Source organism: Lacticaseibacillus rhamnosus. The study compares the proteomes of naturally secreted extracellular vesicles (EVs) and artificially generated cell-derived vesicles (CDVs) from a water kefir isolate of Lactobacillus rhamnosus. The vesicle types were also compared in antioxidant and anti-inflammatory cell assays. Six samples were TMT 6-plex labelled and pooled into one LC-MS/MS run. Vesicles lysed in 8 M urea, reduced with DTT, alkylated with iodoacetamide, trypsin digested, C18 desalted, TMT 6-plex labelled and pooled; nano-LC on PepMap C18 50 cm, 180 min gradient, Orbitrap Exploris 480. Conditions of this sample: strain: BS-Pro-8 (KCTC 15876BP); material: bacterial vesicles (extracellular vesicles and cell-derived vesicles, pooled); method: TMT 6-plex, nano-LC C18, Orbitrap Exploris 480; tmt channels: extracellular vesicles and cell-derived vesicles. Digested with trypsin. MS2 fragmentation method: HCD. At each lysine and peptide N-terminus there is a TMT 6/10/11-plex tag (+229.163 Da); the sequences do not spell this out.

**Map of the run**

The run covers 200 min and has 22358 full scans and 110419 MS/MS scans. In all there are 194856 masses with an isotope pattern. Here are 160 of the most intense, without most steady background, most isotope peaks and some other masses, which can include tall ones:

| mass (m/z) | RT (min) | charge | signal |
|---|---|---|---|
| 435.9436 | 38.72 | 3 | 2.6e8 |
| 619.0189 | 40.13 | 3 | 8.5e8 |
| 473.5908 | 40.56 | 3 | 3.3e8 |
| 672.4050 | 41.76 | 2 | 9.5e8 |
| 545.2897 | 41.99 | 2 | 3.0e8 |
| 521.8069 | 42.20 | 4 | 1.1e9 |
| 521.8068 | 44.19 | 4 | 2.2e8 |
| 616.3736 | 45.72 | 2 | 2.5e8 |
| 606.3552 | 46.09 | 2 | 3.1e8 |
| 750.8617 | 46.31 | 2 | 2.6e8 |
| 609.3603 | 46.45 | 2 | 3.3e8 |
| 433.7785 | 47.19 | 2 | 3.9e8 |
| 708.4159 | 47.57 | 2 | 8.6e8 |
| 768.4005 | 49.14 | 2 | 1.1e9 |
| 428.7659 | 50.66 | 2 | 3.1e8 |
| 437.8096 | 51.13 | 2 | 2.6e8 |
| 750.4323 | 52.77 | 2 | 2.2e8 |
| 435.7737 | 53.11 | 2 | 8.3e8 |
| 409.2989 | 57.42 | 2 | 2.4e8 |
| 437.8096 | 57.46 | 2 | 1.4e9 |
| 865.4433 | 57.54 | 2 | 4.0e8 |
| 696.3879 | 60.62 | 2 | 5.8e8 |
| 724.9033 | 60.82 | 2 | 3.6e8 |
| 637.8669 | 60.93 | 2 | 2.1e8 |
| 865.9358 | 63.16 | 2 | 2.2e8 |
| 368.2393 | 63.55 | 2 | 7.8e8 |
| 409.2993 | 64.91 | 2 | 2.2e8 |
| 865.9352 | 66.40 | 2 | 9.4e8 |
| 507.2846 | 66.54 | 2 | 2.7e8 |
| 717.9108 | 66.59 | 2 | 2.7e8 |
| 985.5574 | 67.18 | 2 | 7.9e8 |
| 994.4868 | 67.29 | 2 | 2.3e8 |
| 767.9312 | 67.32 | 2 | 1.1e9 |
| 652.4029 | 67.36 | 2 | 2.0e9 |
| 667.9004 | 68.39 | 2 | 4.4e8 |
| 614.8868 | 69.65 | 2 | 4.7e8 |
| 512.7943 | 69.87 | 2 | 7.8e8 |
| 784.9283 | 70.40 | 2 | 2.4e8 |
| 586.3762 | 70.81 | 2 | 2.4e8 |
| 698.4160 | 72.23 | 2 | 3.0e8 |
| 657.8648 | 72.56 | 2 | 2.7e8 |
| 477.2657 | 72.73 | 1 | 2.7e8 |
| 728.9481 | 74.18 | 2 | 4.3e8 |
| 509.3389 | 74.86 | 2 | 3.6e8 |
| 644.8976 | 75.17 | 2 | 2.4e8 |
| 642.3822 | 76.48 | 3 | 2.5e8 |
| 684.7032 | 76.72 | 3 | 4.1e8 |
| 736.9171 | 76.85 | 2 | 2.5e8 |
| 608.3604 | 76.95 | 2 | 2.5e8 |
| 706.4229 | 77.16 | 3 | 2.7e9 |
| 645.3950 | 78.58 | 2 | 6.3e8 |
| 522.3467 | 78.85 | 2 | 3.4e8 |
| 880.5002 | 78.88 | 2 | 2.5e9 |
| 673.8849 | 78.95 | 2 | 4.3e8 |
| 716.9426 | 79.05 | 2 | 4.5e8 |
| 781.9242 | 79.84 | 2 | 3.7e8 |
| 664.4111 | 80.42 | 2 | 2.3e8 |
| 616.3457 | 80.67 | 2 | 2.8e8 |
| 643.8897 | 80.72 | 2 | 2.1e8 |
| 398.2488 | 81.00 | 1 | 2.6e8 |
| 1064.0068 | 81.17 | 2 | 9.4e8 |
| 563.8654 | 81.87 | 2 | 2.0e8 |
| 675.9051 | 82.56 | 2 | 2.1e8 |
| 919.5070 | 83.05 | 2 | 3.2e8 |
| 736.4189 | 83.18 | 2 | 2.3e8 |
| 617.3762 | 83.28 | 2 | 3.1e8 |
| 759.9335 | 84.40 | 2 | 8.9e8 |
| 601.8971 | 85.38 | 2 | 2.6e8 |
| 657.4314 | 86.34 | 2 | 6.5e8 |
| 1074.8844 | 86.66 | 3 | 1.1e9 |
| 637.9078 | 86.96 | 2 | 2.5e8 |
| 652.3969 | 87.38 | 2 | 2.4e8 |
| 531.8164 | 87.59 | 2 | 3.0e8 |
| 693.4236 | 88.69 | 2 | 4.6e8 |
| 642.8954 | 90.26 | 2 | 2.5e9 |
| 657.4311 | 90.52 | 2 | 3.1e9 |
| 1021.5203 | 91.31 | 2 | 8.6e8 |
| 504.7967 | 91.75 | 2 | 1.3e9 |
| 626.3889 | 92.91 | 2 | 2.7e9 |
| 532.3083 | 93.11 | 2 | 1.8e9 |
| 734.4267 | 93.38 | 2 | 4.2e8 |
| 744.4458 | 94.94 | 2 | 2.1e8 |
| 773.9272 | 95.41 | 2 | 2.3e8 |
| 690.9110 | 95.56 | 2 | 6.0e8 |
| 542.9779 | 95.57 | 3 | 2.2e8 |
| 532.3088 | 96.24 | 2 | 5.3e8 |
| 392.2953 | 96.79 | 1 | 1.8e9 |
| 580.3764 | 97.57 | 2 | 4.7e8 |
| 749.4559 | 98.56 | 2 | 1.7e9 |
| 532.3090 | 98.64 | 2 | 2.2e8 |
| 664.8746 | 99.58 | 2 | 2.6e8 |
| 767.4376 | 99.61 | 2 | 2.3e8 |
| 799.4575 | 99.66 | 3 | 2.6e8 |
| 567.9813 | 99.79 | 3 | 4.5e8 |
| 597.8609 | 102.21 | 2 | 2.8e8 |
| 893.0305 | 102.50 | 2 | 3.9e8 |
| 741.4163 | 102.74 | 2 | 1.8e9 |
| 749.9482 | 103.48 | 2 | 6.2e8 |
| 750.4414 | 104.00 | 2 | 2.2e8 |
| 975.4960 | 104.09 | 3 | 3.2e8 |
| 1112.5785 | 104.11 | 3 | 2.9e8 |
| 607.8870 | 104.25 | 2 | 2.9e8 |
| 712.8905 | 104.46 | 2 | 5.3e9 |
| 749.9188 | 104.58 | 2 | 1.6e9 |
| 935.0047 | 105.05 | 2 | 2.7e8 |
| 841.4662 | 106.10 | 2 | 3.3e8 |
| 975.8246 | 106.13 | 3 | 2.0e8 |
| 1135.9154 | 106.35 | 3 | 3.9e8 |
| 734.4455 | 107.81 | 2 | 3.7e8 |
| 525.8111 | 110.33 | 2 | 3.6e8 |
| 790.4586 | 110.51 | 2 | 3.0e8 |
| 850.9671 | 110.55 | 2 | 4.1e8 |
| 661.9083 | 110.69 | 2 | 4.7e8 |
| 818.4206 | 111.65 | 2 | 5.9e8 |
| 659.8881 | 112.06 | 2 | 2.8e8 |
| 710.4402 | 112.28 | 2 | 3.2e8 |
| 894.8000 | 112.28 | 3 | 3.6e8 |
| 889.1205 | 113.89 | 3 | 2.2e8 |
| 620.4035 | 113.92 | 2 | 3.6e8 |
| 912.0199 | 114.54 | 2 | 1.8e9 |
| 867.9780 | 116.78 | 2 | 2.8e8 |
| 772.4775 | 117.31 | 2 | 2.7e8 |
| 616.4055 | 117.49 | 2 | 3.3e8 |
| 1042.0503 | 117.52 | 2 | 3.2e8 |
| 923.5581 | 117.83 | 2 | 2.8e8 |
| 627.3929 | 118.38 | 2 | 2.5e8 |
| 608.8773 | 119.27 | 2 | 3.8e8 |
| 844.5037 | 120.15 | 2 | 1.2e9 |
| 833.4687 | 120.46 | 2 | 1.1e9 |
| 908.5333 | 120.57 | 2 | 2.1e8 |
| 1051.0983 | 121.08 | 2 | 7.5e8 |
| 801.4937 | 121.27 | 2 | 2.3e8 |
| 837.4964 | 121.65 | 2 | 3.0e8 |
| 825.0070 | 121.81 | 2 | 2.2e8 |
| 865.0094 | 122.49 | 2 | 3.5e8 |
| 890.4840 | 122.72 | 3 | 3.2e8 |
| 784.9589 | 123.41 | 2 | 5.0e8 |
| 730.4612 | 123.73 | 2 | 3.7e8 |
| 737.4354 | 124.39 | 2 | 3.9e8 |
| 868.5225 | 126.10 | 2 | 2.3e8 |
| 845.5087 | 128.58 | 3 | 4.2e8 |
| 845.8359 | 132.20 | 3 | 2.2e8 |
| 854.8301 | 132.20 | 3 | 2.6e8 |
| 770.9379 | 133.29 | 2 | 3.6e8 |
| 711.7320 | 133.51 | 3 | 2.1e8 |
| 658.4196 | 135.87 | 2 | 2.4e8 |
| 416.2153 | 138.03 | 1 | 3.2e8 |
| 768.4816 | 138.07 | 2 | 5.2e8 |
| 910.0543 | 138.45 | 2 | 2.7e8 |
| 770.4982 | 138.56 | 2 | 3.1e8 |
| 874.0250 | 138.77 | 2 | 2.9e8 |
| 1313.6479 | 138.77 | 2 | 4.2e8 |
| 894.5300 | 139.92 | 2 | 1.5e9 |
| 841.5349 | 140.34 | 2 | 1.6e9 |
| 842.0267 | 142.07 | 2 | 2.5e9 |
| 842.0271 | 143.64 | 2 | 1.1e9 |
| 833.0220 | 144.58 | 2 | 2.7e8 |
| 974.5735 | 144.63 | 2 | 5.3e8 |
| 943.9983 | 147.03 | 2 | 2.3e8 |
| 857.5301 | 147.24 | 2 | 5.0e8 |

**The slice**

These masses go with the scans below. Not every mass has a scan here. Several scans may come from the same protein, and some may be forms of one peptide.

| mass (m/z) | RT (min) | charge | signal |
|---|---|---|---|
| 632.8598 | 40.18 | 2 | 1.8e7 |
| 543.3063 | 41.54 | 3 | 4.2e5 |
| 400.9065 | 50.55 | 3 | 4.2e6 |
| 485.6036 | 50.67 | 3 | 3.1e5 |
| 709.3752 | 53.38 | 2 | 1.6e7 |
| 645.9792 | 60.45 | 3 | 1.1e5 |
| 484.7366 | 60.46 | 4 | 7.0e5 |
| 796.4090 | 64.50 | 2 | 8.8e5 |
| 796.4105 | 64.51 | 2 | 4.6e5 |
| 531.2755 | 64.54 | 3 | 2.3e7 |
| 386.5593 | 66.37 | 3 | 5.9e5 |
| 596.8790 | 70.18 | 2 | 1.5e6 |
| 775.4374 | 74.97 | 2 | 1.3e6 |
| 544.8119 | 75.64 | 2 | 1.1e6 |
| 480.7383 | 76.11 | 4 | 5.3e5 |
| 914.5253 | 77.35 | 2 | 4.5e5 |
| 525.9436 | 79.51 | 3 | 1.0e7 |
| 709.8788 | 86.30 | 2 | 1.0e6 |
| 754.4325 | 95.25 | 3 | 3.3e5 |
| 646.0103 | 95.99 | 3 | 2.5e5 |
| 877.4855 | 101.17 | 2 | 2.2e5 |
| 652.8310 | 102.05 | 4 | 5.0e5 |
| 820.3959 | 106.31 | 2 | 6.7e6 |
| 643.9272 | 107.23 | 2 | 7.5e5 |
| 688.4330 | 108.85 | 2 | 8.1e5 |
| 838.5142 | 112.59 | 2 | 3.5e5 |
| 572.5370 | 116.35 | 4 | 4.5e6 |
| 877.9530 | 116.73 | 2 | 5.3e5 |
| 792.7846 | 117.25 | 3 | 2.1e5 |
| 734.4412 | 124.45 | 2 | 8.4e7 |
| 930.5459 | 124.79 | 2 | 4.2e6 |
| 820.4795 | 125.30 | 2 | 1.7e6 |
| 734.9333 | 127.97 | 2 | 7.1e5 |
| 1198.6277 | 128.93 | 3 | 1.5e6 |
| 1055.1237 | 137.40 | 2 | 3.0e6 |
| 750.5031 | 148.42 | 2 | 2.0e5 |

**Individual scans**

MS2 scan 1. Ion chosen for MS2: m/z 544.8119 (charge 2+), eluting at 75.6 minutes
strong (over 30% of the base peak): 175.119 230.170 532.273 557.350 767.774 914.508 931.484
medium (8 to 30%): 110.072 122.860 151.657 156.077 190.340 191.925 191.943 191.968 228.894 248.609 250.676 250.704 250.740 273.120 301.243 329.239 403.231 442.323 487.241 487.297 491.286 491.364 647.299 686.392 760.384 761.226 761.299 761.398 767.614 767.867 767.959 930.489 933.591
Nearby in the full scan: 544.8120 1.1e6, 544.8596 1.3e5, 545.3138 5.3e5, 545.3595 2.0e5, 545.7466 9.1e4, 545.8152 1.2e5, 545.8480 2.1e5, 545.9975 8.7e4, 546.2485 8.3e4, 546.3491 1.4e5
Proposed sequence: VLN(deam)ELDR
Match confidence: 98%
Peak labels: {"y1": 175.119, "y3": 403.231, "y4": 532.273, "y5": 647.299, "y6": 760.384, "b1": 329.239, "b2": 442.323, "b3": 557.350, "b4": 686.392, "b6": 914.508, "y2-NH3": 273.120, "a1": 301.243, "tag ion": 230.170}

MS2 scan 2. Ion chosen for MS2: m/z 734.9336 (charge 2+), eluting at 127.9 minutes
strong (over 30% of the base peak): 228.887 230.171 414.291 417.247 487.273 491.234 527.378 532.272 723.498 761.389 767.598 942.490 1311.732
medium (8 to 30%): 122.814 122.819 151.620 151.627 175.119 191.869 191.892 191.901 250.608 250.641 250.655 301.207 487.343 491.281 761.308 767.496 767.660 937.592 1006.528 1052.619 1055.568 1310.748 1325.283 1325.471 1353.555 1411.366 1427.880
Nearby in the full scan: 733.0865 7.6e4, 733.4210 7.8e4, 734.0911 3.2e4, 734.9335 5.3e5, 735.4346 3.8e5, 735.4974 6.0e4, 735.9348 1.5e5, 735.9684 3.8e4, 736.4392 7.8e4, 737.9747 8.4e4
Proposed sequence: AILPVVDN(deam)LER
Match confidence: 99%
Peak labels: {"y1": 175.119, "y3": 417.247, "y4": 532.272, "y8": 942.490, "y9": 1055.568, "b1": 301.207, "b2": 414.291, "b3": 527.378, "b5": 723.498, "b7": 937.592, "b8": 1052.619, "tag ion": 230.171}

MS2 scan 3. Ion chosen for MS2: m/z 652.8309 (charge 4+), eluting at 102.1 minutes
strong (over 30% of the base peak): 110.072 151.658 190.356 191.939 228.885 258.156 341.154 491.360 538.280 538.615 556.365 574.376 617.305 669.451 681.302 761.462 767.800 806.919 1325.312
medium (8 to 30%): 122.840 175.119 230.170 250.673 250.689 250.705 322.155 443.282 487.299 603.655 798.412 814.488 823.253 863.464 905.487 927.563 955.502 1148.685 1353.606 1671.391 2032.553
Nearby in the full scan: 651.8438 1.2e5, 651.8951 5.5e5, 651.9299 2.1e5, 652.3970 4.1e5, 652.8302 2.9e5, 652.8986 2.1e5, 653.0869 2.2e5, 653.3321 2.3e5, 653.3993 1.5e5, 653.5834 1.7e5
Proposed sequence: NVLIHGYREEGDITTPFDM(ox)R
Match confidence: 90%
Peak labels: {"y1": 175.119, "y2": 322.155, "y5": 681.302, "y5++": 341.154, "b2": 443.282, "b3": 556.365, "b4": 669.451, "b12++": 806.919, "b12+++": 538.280, "b13++": 863.464, "y2-CH4SO": 258.156, "y5-CH4SO": 617.305, "b12-NH3++": 798.412, "b15-H2O++": 955.502, "immonium H": 110.072, "tag ion": 230.170, "b12+++ isotope": 538.615}

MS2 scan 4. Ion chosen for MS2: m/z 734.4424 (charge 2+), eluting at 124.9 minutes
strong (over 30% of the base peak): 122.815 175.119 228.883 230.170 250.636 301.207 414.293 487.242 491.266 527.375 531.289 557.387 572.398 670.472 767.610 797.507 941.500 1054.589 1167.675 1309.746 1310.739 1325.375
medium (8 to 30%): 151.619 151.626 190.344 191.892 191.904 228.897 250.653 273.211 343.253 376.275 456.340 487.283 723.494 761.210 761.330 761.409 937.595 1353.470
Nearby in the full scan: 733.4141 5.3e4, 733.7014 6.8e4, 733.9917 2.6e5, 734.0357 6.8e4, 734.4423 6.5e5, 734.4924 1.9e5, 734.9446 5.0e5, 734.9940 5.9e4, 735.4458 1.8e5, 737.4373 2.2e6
Against scan 2, this peptide measures about 0.98 Da lighter. Shared peaks include scan 2's b1, b2, b3, b5, b7 and y1. Moved by the same mass: that scan's y4 to 531.289, y8 to 941.500, y9 to 1054.589.
Proposed sequence: AILPVVDNLER
Match confidence: 99%
Peak labels: {"y1": 175.119, "y4": 531.289, "y8": 941.500, "y9": 1054.589, "y10": 1167.675, "b1": 301.207, "b2": 414.293, "b3": 527.375, "b5": 723.494, "b7": 937.595, "a1": 273.211, "tag ion": 230.170}
Likely co-fragmented peptide: LLTLPQPVK (2+, m/z 733.99): y1 376.275, b2 456.340, b3 557.387, y3 572.398, b4 670.472, y5 797.507

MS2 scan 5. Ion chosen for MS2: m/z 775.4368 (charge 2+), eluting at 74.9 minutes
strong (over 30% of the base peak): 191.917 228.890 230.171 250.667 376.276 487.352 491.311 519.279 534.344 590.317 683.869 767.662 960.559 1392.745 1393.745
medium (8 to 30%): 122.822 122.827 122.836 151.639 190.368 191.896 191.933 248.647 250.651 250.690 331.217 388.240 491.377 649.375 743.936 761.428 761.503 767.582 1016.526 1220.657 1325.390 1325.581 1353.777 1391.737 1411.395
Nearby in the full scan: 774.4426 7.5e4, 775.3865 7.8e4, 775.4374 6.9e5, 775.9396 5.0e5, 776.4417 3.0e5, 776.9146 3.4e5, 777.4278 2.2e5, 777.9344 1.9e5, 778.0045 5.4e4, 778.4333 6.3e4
Proposed sequence: TGMAPTIDSAK
Match confidence: 99%
Peak labels: {"y1": 376.276, "y3": 534.344, "y4": 649.375, "y7": 960.559, "b1": 331.217, "b2": 388.240, "b3": 519.279, "b4": 590.317, "b8": 1016.526, "tag ion": 230.171}

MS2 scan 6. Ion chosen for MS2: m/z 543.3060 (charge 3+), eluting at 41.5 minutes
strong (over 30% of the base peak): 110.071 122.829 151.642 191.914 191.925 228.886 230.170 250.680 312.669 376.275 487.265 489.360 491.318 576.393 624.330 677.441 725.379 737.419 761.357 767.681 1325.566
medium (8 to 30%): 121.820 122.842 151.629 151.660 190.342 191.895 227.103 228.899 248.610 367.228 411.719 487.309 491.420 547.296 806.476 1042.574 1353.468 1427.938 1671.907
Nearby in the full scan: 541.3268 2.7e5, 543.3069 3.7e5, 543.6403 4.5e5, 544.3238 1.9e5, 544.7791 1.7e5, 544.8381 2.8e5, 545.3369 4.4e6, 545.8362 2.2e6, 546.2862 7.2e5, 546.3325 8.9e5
Proposed sequence: HAADTPETSLK
Match confidence: 99%
Peak labels: {"y1": 376.275, "y2": 489.360, "y3": 576.393, "y4": 677.441, "y5": 806.476, "b1": 367.228, "b4": 624.330, "b4++": 312.669, "b5": 725.379, "b6++": 411.719, "immonium H": 110.071, "tag ion": 230.170}

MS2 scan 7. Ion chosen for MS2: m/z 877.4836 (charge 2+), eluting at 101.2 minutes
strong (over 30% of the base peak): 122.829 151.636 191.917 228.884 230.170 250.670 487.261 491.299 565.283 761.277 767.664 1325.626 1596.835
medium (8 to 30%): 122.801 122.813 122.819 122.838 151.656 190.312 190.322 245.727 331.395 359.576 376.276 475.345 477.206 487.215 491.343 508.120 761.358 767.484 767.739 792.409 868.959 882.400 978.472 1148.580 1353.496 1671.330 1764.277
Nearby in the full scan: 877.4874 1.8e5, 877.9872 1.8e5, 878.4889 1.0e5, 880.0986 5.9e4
Proposed sequence: GYDVQADAVMVK
Match confidence: 85%
Other possibilities: anything else [15%]
Peak labels: {"y1": 376.276, "y2": 475.345, "b3": 565.283, "b5": 792.409, "b7": 978.472, "b9": 1148.580, "tag ion": 230.170}

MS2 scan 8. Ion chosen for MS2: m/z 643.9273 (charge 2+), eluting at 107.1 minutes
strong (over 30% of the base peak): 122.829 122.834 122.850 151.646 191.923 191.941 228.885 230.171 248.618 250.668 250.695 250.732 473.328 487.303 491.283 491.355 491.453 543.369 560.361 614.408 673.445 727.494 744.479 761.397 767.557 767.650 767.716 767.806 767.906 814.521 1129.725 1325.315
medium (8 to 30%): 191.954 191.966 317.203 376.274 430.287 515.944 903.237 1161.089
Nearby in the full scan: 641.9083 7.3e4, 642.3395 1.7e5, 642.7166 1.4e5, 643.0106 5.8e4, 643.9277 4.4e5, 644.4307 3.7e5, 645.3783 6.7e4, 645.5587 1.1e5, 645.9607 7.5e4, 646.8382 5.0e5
Proposed sequence: SLLAISPK
Match confidence: 99%
Peak labels: {"y1": 376.274, "y2": 473.328, "y3": 560.361, "y4": 673.445, "y5": 744.479, "b1": 317.203, "b2": 430.287, "b3": 543.369, "b4": 614.408, "b5": 727.494, "b6": 814.521, "tag ion": 230.171}

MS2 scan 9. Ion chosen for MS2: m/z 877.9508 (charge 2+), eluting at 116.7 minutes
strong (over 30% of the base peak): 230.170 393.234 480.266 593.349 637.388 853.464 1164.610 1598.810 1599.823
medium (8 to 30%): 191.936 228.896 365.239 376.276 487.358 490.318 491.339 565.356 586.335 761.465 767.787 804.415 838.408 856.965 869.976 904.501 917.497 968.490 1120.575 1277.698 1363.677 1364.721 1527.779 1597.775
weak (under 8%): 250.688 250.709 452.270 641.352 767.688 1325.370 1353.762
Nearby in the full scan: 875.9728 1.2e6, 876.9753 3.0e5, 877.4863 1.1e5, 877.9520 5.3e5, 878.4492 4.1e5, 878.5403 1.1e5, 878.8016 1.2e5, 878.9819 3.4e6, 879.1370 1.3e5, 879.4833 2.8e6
Proposed sequence: YFTYLPAGYTSSR
Match confidence: 90%
Peak labels: {"y8": 838.408, "b1": 393.234, "b3": 641.352, "b4": 804.415, "b5": 917.497, "a1": 365.239, "tag ion": 230.170}

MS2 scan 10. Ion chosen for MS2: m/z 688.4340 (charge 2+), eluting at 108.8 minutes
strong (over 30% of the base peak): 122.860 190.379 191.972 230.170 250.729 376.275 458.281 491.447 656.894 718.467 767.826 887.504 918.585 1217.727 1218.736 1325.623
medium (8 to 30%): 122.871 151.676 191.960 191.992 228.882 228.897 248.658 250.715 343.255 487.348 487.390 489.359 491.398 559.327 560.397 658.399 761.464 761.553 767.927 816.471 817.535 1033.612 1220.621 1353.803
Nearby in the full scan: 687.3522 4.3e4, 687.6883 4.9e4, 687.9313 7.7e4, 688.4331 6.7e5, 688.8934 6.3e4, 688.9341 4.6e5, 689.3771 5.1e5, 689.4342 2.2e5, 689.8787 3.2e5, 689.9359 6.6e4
Proposed sequence: LDTVSAALK
Match confidence: 99%
Peak labels: {"y1": 376.275, "y2": 489.359, "y3": 560.397, "y5": 718.467, "y6": 817.535, "y7": 918.585, "y8": 1033.612, "b1": 343.255, "b2": 458.281, "b3": 559.327, "b4": 658.399, "b6": 816.471, "b7": 887.504, "tag ion": 230.170}

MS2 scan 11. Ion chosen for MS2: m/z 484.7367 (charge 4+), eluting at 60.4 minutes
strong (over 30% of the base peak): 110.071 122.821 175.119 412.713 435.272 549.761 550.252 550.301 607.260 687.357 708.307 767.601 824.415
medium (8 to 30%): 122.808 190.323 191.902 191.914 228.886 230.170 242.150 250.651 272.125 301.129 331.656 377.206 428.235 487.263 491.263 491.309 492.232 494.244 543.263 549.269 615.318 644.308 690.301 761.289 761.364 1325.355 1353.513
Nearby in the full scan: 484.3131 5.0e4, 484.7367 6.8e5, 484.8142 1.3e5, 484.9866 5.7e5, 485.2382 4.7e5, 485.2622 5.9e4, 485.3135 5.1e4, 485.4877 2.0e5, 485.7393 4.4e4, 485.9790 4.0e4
Proposed sequence: M(ox)DDTLQYHHDFIR
Match confidence: 99%
Peak labels: {"y1": 175.119, "y3": 435.272, "y4": 550.301, "y5": 687.357, "y6": 824.415, "y6++": 412.713, "y7++": 494.244, "b1": 377.206, "b2": 492.232, "b3": 607.260, "b4": 708.307, "b11+++": 550.252, "y8-H2O++": 549.269, "y8-NH3++": 549.761, "b2-CH4SO": 428.235, "b3-CH4SO": 543.263, "b4-CH4SO": 644.308, "b4-H2O": 690.301, "internal LQ": 242.150, "internal YH": 301.129, "immonium H": 110.071, "tag ion": 230.170}

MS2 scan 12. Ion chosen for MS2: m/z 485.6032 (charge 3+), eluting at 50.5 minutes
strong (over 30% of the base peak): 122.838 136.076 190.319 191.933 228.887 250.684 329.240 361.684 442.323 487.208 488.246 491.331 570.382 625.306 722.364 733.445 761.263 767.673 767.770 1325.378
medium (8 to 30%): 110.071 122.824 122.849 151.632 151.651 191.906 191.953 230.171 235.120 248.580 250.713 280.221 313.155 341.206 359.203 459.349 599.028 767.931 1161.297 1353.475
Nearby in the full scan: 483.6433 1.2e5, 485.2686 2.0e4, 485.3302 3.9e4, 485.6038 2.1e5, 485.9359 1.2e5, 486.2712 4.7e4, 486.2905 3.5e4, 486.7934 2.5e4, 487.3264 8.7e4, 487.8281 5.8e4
Proposed sequence: VIQYPHESPR
Match confidence: 99%
Peak labels: {"y3": 359.203, "y4": 488.246, "y5": 625.306, "y5++": 313.155, "y6": 722.364, "y6++": 361.684, "b1": 329.240, "b2": 442.323, "b3": 570.382, "b4": 733.445, "internal PH": 235.120, "immonium H": 110.071, "immonium Y": 136.076, "tag ion": 230.171}

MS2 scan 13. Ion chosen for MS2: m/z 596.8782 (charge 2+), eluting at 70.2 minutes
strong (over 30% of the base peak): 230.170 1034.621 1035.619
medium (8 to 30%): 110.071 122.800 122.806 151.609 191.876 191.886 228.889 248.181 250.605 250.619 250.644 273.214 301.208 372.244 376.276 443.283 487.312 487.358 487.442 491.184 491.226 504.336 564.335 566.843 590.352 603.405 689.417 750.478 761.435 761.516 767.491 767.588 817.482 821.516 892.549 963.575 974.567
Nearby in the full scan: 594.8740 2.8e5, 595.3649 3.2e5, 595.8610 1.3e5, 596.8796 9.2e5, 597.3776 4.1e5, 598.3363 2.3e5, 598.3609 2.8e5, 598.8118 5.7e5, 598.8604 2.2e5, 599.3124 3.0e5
Proposed sequence: AAAFVQK
Match confidence: 99%
Peak labels: {"y1": 376.276, "y2": 504.336, "y3": 603.405, "y4": 750.478, "y5": 821.516, "y6": 892.549, "b1": 301.208, "b2": 372.244, "b3": 443.283, "b4": 590.352, "b5": 689.417, "b6": 817.482, "y2-NH3": 487.312, "a1": 273.214, "tag ion": 230.170}

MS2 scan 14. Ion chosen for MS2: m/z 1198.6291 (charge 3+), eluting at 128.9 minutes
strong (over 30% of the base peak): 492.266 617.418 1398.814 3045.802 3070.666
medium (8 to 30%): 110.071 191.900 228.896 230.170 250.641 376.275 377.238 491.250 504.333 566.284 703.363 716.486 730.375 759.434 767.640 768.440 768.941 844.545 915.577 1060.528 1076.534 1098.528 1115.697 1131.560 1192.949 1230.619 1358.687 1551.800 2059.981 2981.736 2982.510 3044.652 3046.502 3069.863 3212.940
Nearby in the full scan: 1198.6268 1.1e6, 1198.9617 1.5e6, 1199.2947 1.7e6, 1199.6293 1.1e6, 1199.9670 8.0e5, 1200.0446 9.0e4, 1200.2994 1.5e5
Proposed sequence: FDPNTQQAVQTVAADDQHPADTVAQVLQK
Match confidence: 99%
Peak labels: {"y1": 376.275, "y2": 504.333, "y3": 617.418, "y4": 716.486, "y5": 844.545, "y6": 915.577, "y8": 1115.697, "y11": 1398.814, "y12++": 768.440, "y27++": 1551.800, "b1": 377.238, "b2": 492.266, "b4": 703.363, "b7": 1060.528, "b8": 1131.560, "b9": 1230.619, "b10": 1358.687, "b18++": 1098.528, "y12-H2O++": 759.434, "prec-NH3+++": 1192.949, "immonium H": 110.071, "tag ion": 230.170, "y12++ isotope": 768.941}

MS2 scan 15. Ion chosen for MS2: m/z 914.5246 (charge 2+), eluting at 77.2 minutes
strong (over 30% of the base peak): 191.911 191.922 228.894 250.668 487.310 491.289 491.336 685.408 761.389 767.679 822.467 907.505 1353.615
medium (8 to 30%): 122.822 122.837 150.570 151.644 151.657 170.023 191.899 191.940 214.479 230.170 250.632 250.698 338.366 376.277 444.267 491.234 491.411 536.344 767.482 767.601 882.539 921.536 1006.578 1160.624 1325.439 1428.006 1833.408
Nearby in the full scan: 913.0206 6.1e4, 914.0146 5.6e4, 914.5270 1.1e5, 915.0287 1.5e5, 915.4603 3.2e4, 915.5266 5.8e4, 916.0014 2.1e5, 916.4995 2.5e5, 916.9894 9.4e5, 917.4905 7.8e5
Proposed sequence: DVIQHVPAYAEK
Match confidence: 90%
Peak labels: {"y1": 376.277, "y6": 907.505, "y7": 1006.578, "b2": 444.267, "b4": 685.408, "b5": 822.467, "b6": 921.536, "y2-H2O": 487.310, "tag ion": 230.170}

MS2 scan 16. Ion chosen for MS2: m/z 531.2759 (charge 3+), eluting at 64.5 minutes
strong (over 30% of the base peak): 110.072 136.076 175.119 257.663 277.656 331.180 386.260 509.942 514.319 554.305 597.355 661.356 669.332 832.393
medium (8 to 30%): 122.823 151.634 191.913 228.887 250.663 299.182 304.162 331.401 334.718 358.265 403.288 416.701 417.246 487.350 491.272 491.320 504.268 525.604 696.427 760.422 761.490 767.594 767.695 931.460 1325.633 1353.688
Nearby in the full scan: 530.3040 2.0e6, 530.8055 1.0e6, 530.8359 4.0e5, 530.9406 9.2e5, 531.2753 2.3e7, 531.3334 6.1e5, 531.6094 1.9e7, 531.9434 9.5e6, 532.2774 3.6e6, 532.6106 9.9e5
Proposed sequence: GVQM(ox)VYDHLER
Match confidence: 99%
Peak labels: {"y1": 175.119, "y2": 304.162, "y3": 417.246, "y4": 554.305, "y4++": 277.656, "y5": 669.332, "y6": 832.393, "y6++": 416.701, "y7": 931.460, "b2": 386.260, "b3": 514.319, "b4": 661.356, "b5": 760.422, "b4-CH4SO": 597.355, "b5-CH4SO": 696.427, "a2": 358.265, "prec-CH4SO+++": 509.942, "prec-NH3+++": 525.604, "immonium H": 110.072, "immonium Y": 136.076}

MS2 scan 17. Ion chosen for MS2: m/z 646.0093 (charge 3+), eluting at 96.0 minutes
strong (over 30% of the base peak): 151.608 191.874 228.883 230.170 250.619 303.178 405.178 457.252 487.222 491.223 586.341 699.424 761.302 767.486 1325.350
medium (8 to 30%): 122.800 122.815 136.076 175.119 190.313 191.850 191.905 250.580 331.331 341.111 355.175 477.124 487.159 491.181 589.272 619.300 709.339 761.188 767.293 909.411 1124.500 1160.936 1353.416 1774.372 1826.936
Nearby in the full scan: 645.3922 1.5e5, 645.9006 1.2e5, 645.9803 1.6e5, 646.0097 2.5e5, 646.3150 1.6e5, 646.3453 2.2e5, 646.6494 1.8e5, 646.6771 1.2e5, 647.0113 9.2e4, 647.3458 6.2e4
Proposed sequence: VAADLLSQAEHDPNAR
Match confidence: 90%
Peak labels: {"y1": 175.119, "y4": 457.252, "y6": 709.339, "y6++": 355.175, "y8": 909.411, "y10": 1124.500, "y11++": 619.300, "b4": 586.341, "b5": 699.424, "tag ion": 230.170}

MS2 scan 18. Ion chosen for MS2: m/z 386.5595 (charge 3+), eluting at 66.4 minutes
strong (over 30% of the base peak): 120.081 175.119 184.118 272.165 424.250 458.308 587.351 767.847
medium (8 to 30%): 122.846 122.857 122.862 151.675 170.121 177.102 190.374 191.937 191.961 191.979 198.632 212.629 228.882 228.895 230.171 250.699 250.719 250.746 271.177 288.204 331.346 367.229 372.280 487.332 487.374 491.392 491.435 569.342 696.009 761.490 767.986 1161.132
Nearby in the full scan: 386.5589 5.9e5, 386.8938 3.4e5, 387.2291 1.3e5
Proposed sequence: HGFEGLIR
Match confidence: 99%
Peak labels: {"y1": 175.119, "y2": 288.204, "y4": 458.308, "y5": 587.351, "b1": 367.229, "b1++": 184.118, "b2": 424.250, "b2++": 212.629, "y2-NH3": 271.177, "y5-H2O": 569.342, "immonium F": 120.081, "tag ion": 230.171}

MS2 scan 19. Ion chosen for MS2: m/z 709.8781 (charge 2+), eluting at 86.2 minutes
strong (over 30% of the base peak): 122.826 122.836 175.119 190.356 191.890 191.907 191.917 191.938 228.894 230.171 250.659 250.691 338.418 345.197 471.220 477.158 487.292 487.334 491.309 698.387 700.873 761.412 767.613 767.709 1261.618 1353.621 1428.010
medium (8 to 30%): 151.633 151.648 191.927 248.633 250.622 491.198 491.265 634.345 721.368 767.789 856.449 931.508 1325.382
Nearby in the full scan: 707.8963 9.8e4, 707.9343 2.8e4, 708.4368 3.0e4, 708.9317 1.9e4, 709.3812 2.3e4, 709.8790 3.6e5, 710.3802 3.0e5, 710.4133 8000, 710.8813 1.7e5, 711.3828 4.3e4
Proposed sequence: DFAASPLPTDR
Match confidence: 99%
Peak labels: {"y1": 175.119, "y6": 698.387, "y8": 856.449, "b1": 345.197, "b4": 634.345, "b5": 721.368, "b7": 931.508, "y4-NH3": 471.220, "prec-H2O++": 700.873, "tag ion": 230.171}

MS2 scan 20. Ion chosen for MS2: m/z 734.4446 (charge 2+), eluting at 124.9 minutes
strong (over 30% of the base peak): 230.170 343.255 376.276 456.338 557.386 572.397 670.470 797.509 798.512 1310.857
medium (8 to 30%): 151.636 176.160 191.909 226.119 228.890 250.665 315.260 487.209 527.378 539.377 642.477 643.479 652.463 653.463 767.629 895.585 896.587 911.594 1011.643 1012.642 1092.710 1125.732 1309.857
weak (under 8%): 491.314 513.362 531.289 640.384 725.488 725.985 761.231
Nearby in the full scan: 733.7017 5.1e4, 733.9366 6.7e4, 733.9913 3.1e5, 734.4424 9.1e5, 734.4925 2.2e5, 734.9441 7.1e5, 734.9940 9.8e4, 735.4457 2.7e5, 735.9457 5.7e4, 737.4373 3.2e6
Proposed sequence: AILPVVDNLER
Match confidence: 55%
Other possibilities: anything else [45%]
Peak labels: {"y4": 531.289, "b3": 527.378, "tag ion": 230.170}
Likely co-fragmented peptide: LLTLPQPVK (2+, m/z 733.99): y1 376.276, b2 456.338, b3 557.386, y3 572.397, b4 670.470, y5 797.509, b6 895.585, y7 1011.643

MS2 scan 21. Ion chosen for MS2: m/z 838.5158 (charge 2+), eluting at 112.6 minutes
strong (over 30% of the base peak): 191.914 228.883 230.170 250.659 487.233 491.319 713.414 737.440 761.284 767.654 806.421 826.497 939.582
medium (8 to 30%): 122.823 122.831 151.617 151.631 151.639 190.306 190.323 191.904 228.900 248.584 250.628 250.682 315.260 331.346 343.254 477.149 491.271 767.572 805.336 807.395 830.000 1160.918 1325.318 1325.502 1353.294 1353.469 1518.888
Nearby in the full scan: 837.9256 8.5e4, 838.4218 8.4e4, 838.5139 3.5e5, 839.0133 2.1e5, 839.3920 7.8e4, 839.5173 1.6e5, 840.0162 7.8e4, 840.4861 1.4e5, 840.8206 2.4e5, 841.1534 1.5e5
Proposed sequence: unidentified

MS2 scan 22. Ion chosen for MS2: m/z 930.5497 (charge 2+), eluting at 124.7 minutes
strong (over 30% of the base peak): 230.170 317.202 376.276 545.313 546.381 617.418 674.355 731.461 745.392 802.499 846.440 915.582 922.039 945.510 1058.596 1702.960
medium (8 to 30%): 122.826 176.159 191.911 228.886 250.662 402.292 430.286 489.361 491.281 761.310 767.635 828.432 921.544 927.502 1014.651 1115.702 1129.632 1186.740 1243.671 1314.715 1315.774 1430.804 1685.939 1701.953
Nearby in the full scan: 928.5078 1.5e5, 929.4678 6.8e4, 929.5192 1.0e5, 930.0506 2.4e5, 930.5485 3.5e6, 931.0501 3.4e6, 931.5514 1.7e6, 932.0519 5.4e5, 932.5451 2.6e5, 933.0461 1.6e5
Proposed sequence: SIDEATVLANAGLK
Match confidence: 99%
Peak labels: {"y1": 376.276, "y2": 489.361, "y3": 546.381, "y4": 617.418, "y5": 731.461, "y6": 802.499, "y7": 915.582, "y8": 1014.651, "y9": 1115.702, "y10": 1186.740, "y11": 1315.774, "y12": 1430.804, "b1": 317.202, "b2": 430.286, "b3": 545.313, "b4": 674.355, "b5": 745.392, "b6": 846.440, "b7": 945.510, "b8": 1058.596, "b9": 1129.632, "b10": 1243.671, "b11": 1314.715, "b6-H2O": 828.432, "b7-H2O": 927.502, "a2": 402.292, "prec-H2O++": 921.544, "prec-NH3++": 922.039, "tag ion": 230.170}

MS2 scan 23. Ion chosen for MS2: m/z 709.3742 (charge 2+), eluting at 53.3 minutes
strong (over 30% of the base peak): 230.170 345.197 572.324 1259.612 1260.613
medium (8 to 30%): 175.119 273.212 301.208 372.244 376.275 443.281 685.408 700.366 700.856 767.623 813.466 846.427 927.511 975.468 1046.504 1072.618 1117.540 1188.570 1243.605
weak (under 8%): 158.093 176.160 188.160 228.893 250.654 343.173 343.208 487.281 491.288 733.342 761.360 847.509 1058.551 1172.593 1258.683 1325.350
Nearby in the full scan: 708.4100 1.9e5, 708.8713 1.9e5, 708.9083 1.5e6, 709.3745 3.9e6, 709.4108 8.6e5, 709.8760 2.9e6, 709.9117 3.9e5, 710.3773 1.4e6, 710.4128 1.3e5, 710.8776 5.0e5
Proposed sequence: AAAEIQNMNAR
Match confidence: 99%
Peak labels: {"y1": 175.119, "y6": 733.342, "y7": 846.427, "y8": 975.468, "y9": 1046.504, "y10": 1117.540, "b1": 301.208, "b2": 372.244, "b3": 443.281, "b4": 572.324, "b5": 685.408, "b6": 813.466, "b7": 927.511, "b8": 1058.551, "b9": 1172.593, "y1-NH3": 158.093, "y3-NH3": 343.173, "a1": 273.212, "prec-H2O++": 700.366, "prec-NH3++": 700.856, "tag ion": 230.170}

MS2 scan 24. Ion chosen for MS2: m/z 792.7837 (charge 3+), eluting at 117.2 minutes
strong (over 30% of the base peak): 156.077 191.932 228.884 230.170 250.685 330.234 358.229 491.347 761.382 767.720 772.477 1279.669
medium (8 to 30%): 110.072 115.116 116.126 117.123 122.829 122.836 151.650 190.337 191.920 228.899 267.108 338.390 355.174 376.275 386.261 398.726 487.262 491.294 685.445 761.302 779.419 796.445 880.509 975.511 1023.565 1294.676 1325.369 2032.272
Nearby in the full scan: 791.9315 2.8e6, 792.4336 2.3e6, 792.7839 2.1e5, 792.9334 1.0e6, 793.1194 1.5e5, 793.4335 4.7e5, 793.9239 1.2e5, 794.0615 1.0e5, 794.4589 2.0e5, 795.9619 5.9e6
Proposed sequence: TVAALSPAVWQQVPEAARPR
Match confidence: 60%
Other possibilities: anything else [40%]
Peak labels: {"y7": 796.445, "y7++": 398.726, "y9": 1023.565, "b5": 685.445, "b6": 772.477, "y7-NH3": 779.419, "tag ion": 230.170}

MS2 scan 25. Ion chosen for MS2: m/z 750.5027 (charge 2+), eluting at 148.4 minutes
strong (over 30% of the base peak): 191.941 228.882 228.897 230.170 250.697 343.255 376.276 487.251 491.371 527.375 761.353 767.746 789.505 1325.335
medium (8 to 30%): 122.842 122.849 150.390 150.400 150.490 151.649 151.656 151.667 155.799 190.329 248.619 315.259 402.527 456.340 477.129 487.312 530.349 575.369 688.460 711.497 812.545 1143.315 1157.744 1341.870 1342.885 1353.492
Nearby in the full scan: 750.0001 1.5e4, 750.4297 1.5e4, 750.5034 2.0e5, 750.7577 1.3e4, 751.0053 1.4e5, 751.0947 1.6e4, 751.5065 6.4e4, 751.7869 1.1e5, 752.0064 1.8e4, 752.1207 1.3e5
Proposed sequence: LLAALTLAQK
Match confidence: 99%
Peak labels: {"y1": 376.276, "y3": 575.369, "y4": 688.460, "y5": 789.505, "y7++": 487.312, "y9": 1157.744, "b1": 343.255, "b2": 456.340, "b3": 527.375, "b5": 711.497, "b6": 812.545, "a1": 315.259, "tag ion": 230.170}

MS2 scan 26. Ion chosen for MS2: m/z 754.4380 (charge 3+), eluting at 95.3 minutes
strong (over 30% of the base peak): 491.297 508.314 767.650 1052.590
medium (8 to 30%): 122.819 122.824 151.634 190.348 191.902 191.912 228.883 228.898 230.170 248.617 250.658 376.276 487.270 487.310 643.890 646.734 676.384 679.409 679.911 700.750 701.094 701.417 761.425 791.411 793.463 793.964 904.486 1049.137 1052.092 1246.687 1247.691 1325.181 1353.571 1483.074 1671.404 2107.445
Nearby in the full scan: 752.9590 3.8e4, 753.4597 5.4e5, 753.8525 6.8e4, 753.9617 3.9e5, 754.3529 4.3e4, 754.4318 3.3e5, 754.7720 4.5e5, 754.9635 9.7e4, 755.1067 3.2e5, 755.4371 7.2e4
Proposed sequence: ALKEN(deam)GITAIDGAGDK
Match confidence: 85%
Other possibilities: anything else [15%]
Peak labels: {"y1": 376.276, "y5": 676.384, "y6": 791.411, "y7": 904.486, "y11": 1246.687, "b5++": 508.314, "b8++": 643.890, "b9++": 679.409, "b11++": 793.463, "tag ion": 230.170, "b11++ isotope": 793.964, "y11 isotope": 1247.691}

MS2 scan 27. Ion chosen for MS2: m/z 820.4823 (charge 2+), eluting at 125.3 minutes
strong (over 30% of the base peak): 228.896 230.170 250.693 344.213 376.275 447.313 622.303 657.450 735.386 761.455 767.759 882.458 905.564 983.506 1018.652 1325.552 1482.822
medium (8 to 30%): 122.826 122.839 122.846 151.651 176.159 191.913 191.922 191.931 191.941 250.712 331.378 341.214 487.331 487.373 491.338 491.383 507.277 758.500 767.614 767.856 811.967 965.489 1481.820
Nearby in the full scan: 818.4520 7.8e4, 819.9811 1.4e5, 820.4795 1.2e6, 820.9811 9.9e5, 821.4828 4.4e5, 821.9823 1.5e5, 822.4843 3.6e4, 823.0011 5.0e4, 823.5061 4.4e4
Proposed sequence: NYDIFTPIAK
Match confidence: 99%
Peak labels: {"y1": 376.275, "y2": 447.313, "y4": 657.450, "y5": 758.500, "y6": 905.564, "y7": 1018.652, "b1": 344.213, "b2": 507.277, "b3": 622.303, "b4": 735.386, "b5": 882.458, "b6": 983.506, "b6-H2O": 965.489, "prec-NH3++": 811.967, "tag ion": 230.170}

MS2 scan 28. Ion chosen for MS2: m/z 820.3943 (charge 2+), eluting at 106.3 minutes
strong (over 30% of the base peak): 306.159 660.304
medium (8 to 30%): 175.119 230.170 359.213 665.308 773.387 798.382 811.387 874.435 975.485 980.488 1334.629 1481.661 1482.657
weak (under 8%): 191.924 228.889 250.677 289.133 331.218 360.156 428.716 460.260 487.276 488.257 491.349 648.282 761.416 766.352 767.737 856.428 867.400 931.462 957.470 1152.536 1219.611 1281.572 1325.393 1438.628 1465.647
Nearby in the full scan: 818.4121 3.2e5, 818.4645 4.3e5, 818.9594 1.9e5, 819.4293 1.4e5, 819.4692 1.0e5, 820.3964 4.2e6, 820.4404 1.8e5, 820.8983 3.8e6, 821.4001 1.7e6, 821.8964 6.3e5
Proposed sequence: EEGDITTPFDMR
Match confidence: 99%
Peak labels: {"y1": 175.119, "y2": 306.159, "y5": 665.308, "y6": 766.352, "y7": 867.400, "y8": 980.488, "y10": 1152.536, "y11": 1281.572, "b1": 359.213, "b2": 488.257, "b4": 660.304, "b5": 773.387, "b6": 874.435, "b7": 975.485, "b9": 1219.611, "b10": 1334.629, "y2-NH3": 289.133, "y5-NH3": 648.282, "b6-H2O": 856.428, "b7-H2O": 957.470, "a1": 331.218, "a2": 460.260, "prec-H2O++": 811.387, "internal PFD": 360.156, "tag ion": 230.170}

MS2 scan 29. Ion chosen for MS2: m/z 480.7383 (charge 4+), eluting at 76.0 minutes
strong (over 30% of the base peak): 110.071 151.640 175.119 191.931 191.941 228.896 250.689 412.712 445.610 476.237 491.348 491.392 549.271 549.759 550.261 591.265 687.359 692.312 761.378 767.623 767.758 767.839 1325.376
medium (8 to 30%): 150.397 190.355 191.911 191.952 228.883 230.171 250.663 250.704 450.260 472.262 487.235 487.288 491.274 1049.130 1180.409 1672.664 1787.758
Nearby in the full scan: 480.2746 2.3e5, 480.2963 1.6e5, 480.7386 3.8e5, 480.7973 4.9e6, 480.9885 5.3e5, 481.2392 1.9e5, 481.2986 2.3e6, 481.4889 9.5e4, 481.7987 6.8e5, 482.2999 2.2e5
Compared with scan 11, this peptide measures about 15.99 Da lighter. Shared peaks include scan 11's y1, y5 and y6++. Shifted by that mass: that scan's b2 to 476.237, b3 to 591.265, b4 to 692.312.
Proposed sequence: MDDTLQYHHDFIR
Match confidence: 99%
Peak labels: {"y1": 175.119, "y5": 687.359, "y6++": 412.712, "b2": 476.237, "b3": 591.265, "b4": 692.312, "y8-H2O++": 549.271, "y8-NH3++": 549.759, "immonium H": 110.071, "tag ion": 230.171, "y8-NH3++ isotope": 550.261}

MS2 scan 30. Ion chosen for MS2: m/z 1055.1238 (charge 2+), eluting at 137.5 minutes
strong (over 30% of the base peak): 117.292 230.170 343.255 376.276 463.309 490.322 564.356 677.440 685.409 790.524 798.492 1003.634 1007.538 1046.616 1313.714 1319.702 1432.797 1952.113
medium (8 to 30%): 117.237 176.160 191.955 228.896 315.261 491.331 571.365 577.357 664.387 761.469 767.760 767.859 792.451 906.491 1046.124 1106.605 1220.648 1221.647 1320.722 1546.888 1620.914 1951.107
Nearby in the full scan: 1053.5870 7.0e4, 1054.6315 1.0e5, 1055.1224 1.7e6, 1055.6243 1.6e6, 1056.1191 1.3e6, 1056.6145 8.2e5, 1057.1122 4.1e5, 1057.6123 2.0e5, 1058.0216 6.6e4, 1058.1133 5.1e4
Proposed sequence: LFSSQNTVNVLITSK
Match confidence: 99%
Peak labels: {"y1": 376.276, "y2": 463.309, "y3": 564.356, "y4": 677.440, "y5": 790.524, "y7": 1003.634, "b1": 343.255, "b2": 490.322, "b3": 577.357, "b4": 664.387, "b5": 792.451, "b6": 906.491, "b7": 1007.538, "b8": 1106.605, "b9": 1220.648, "b11": 1432.797, "a1": 315.261, "prec-H2O++": 1046.124, "prec-NH3++": 1046.616, "tag ion": 230.170, "b9 isotope": 1221.647}
Likely co-fragmented peptide: ELVNIPVSPEELADK (2+, m/z 1056.11): b3 571.365, b4 685.409, b5 798.492, y10 1313.714, b13 1620.914

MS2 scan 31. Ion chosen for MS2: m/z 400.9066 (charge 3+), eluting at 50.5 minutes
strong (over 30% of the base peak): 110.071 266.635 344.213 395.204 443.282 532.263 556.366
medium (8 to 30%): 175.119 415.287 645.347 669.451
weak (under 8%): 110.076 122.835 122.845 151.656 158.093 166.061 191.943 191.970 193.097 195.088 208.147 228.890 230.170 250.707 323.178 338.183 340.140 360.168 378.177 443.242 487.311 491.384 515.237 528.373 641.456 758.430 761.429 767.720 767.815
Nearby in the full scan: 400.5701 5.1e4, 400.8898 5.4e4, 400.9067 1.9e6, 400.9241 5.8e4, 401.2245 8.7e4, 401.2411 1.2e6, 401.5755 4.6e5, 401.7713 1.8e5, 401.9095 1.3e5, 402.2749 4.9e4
Against scan 3, the neutral mass is about 1407.60 Da lighter. Shared peaks include that scan's b2, b3, b4 and y1.
Proposed sequence: NVLIHGYR
Match confidence: 99%
Peak labels: {"y1": 175.119, "y2": 338.183, "y3": 395.204, "y4": 532.263, "y4++": 266.635, "y5": 645.347, "y5++": 323.178, "y6": 758.430, "b1": 344.213, "b2": 443.282, "b3": 556.366, "b4": 669.451, "y1-NH3": 158.093, "y3-NH3": 378.177, "y4-NH3": 515.237, "a2": 415.287, "a3": 528.373, "a4": 641.456, "internal HG": 195.088, "immonium H": 110.071, "tag ion": 230.170}

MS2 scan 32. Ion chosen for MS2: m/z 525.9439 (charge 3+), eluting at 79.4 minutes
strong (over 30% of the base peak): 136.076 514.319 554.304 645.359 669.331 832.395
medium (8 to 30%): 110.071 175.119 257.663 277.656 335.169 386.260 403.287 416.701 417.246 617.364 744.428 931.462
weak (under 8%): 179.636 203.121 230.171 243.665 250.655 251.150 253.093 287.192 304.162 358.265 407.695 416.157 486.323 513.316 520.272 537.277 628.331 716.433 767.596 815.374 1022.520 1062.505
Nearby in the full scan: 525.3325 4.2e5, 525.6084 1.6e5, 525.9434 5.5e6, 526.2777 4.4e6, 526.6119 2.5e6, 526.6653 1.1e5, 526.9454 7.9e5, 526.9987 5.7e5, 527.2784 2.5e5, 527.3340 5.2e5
Compared with scan 16, the neutral mass is about 16.00 Da lighter. Recurring here: scan 16's y2, y3, y4, y4++, y5, y6, y6++ and y7. Shifted by that mass: scan 16's b4 to 645.359, b5 to 744.428.
Proposed sequence: GVQMVYDHLER
Match confidence: 99%
Peak labels: {"y1": 175.119, "y2": 304.162, "y3": 417.246, "y4": 554.304, "y4++": 277.656, "y5": 669.331, "y5++": 335.169, "y6": 832.395, "y6++": 416.701, "y7": 931.462, "y8": 1062.505, "b1": 287.192, "b2": 386.260, "b3": 514.319, "b4": 645.359, "b5": 744.428, "b7": 1022.520, "y4-NH3": 537.277, "y6-NH3": 815.374, "y6-H2O++": 407.695, "b4-NH3": 628.331, "a2": 358.265, "a3": 486.323, "a4": 617.364, "a5": 716.433, "prec-NH3+++": 520.272, "internal HL": 251.150, "internal DH": 253.093, "internal YDH": 416.157, "immonium H": 110.071, "immonium Y": 136.076, "tag ion": 230.171}

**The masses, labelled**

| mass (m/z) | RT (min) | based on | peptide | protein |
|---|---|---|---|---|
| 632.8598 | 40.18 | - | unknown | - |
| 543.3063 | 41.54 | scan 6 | HAADTPETSLK | grpE |
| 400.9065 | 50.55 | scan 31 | NVLIHGYR | Probable phosphoketolase (A0A508YKR8) |
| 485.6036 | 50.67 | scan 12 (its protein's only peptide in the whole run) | VIQYPHESPR | Serine/threonine protein phosphatase (A0A5P5Z890) (rests on one peptide) |
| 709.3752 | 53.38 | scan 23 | AAAEIQNMNAR | grpE |
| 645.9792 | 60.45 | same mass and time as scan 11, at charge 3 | M(ox)DDTLQYHHDFIR | Probable phosphoketolase (A0A508YKR8) |
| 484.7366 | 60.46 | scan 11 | M(ox)DDTLQYHHDFIR | Probable phosphoketolase (A0A508YKR8) |
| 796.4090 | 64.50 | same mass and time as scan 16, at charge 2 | GVQM(ox)VYDHLER | grpE |
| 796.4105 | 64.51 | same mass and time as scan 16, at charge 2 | GVQM(ox)VYDHLER | grpE |
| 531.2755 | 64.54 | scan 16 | GVQM(ox)VYDHLER | grpE |
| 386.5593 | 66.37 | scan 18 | HGFEGLIR | Probable phosphoketolase (A0A508YKR8) |
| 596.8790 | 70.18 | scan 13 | AAAFVQK | Probable phosphoketolase (A0A508YKR8) |
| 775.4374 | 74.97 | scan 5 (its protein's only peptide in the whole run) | TGMAPTIDSAK | fetB (rests on one peptide) |
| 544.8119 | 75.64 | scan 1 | VLN(deam)ELDR | Probable phosphoketolase (A0A508YKR8) |
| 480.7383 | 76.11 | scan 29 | MDDTLQYHHDFIR | Probable phosphoketolase (A0A508YKR8) |
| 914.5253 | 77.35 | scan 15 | DVIQHVPAYAEK | Probable phosphoketolase (A0A508YKR8) |
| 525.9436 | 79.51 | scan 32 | GVQMVYDHLER | grpE |
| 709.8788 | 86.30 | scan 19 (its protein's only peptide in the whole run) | DFAASPLPTDR | Aromatic acid exporter family protein (A0A508Z1D7) (rests on one peptide) |
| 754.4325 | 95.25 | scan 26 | ALKEN(deam)GITAIDGAGDK | grpE |
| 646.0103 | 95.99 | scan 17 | VAADLLSQAEHDPNAR | hisD |
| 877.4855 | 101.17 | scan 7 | GYDVQADAVMVK | PTS fructose transporter subunit IIB (A0A0E3CRT4) |
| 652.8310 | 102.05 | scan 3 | NVLIHGYREEGDITTPFDM(ox)R | Probable phosphoketolase (A0A508YKR8) |
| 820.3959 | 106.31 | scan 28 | EEGDITTPFDMR | Probable phosphoketolase (A0A508YKR8) |
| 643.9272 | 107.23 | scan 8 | SLLAISPK | Probable phosphoketolase (A0A508YKR8) |
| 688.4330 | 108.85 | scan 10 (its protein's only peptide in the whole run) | LDTVSAALK | DNA polymerase III polC-type (A0AAX0K2Q1) (rests on one peptide) |
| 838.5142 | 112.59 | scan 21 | unknown | - |
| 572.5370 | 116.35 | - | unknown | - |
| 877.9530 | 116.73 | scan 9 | YFTYLPAGYTSSR | Alpha/beta fold hydrolase (A0A853J5D7) |
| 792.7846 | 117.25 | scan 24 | TVAALSPAVWQQVPEAARPR (uncertain) | Alpha/beta fold hydrolase (A0A853J5D7), if the peptide is right |
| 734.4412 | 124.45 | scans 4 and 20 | AILPVVDNLER | grpE |
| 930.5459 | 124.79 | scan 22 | SIDEATVLANAGLK | Probable phosphoketolase (A0A508YKR8) |
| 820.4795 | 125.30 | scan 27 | NYDIFTPIAK | PTS fructose transporter subunit IIB (A0A0E3CRT4) |
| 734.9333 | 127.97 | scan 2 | AILPVVDN(deam)LER | grpE |
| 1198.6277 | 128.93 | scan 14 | FDPNTQQAVQTVAADDQHPADTVAQVLQK | grpE |
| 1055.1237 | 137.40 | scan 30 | LFSSQNTVNVLITSK | Probable phosphoketolase (A0A508YKR8) |
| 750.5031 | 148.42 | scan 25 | LLAALTLAQK | hisD |

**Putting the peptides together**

- Scans 1, 3, 8, 11, 13, 15, 18, 22, 28, 29, 30 and 31: 11 peptides of Probable phosphoketolase (E6L36_13920, A0A508YKR8). These scans cover residues 567-589, 597-610, 695-702, 712-738 and 744-775 of its 793 residues.
- Scans 2, 4, 6, 14, 16, 23, 26 and 32: 6 peptides of Protein GrpE (grpE, A0A179W5A5). These scans cover residues 19-29, 68-78, 97-107 and 124-179 of its 197 residues. Scan 20 may belong here too.
- Scans 7 and 27: 2 peptides of PTS fructose transporter subunit IIB (BWR10_03005, A0A0E3CRT4). These scans cover residues 31-42 and 51-60 of its 102 residues.
- Scans 17 and 25: 2 peptides of Histidinol dehydrogenase (hisD, A0AAP8J1B2). These scans cover residues 80-89 and 248-263 of its 426 residues.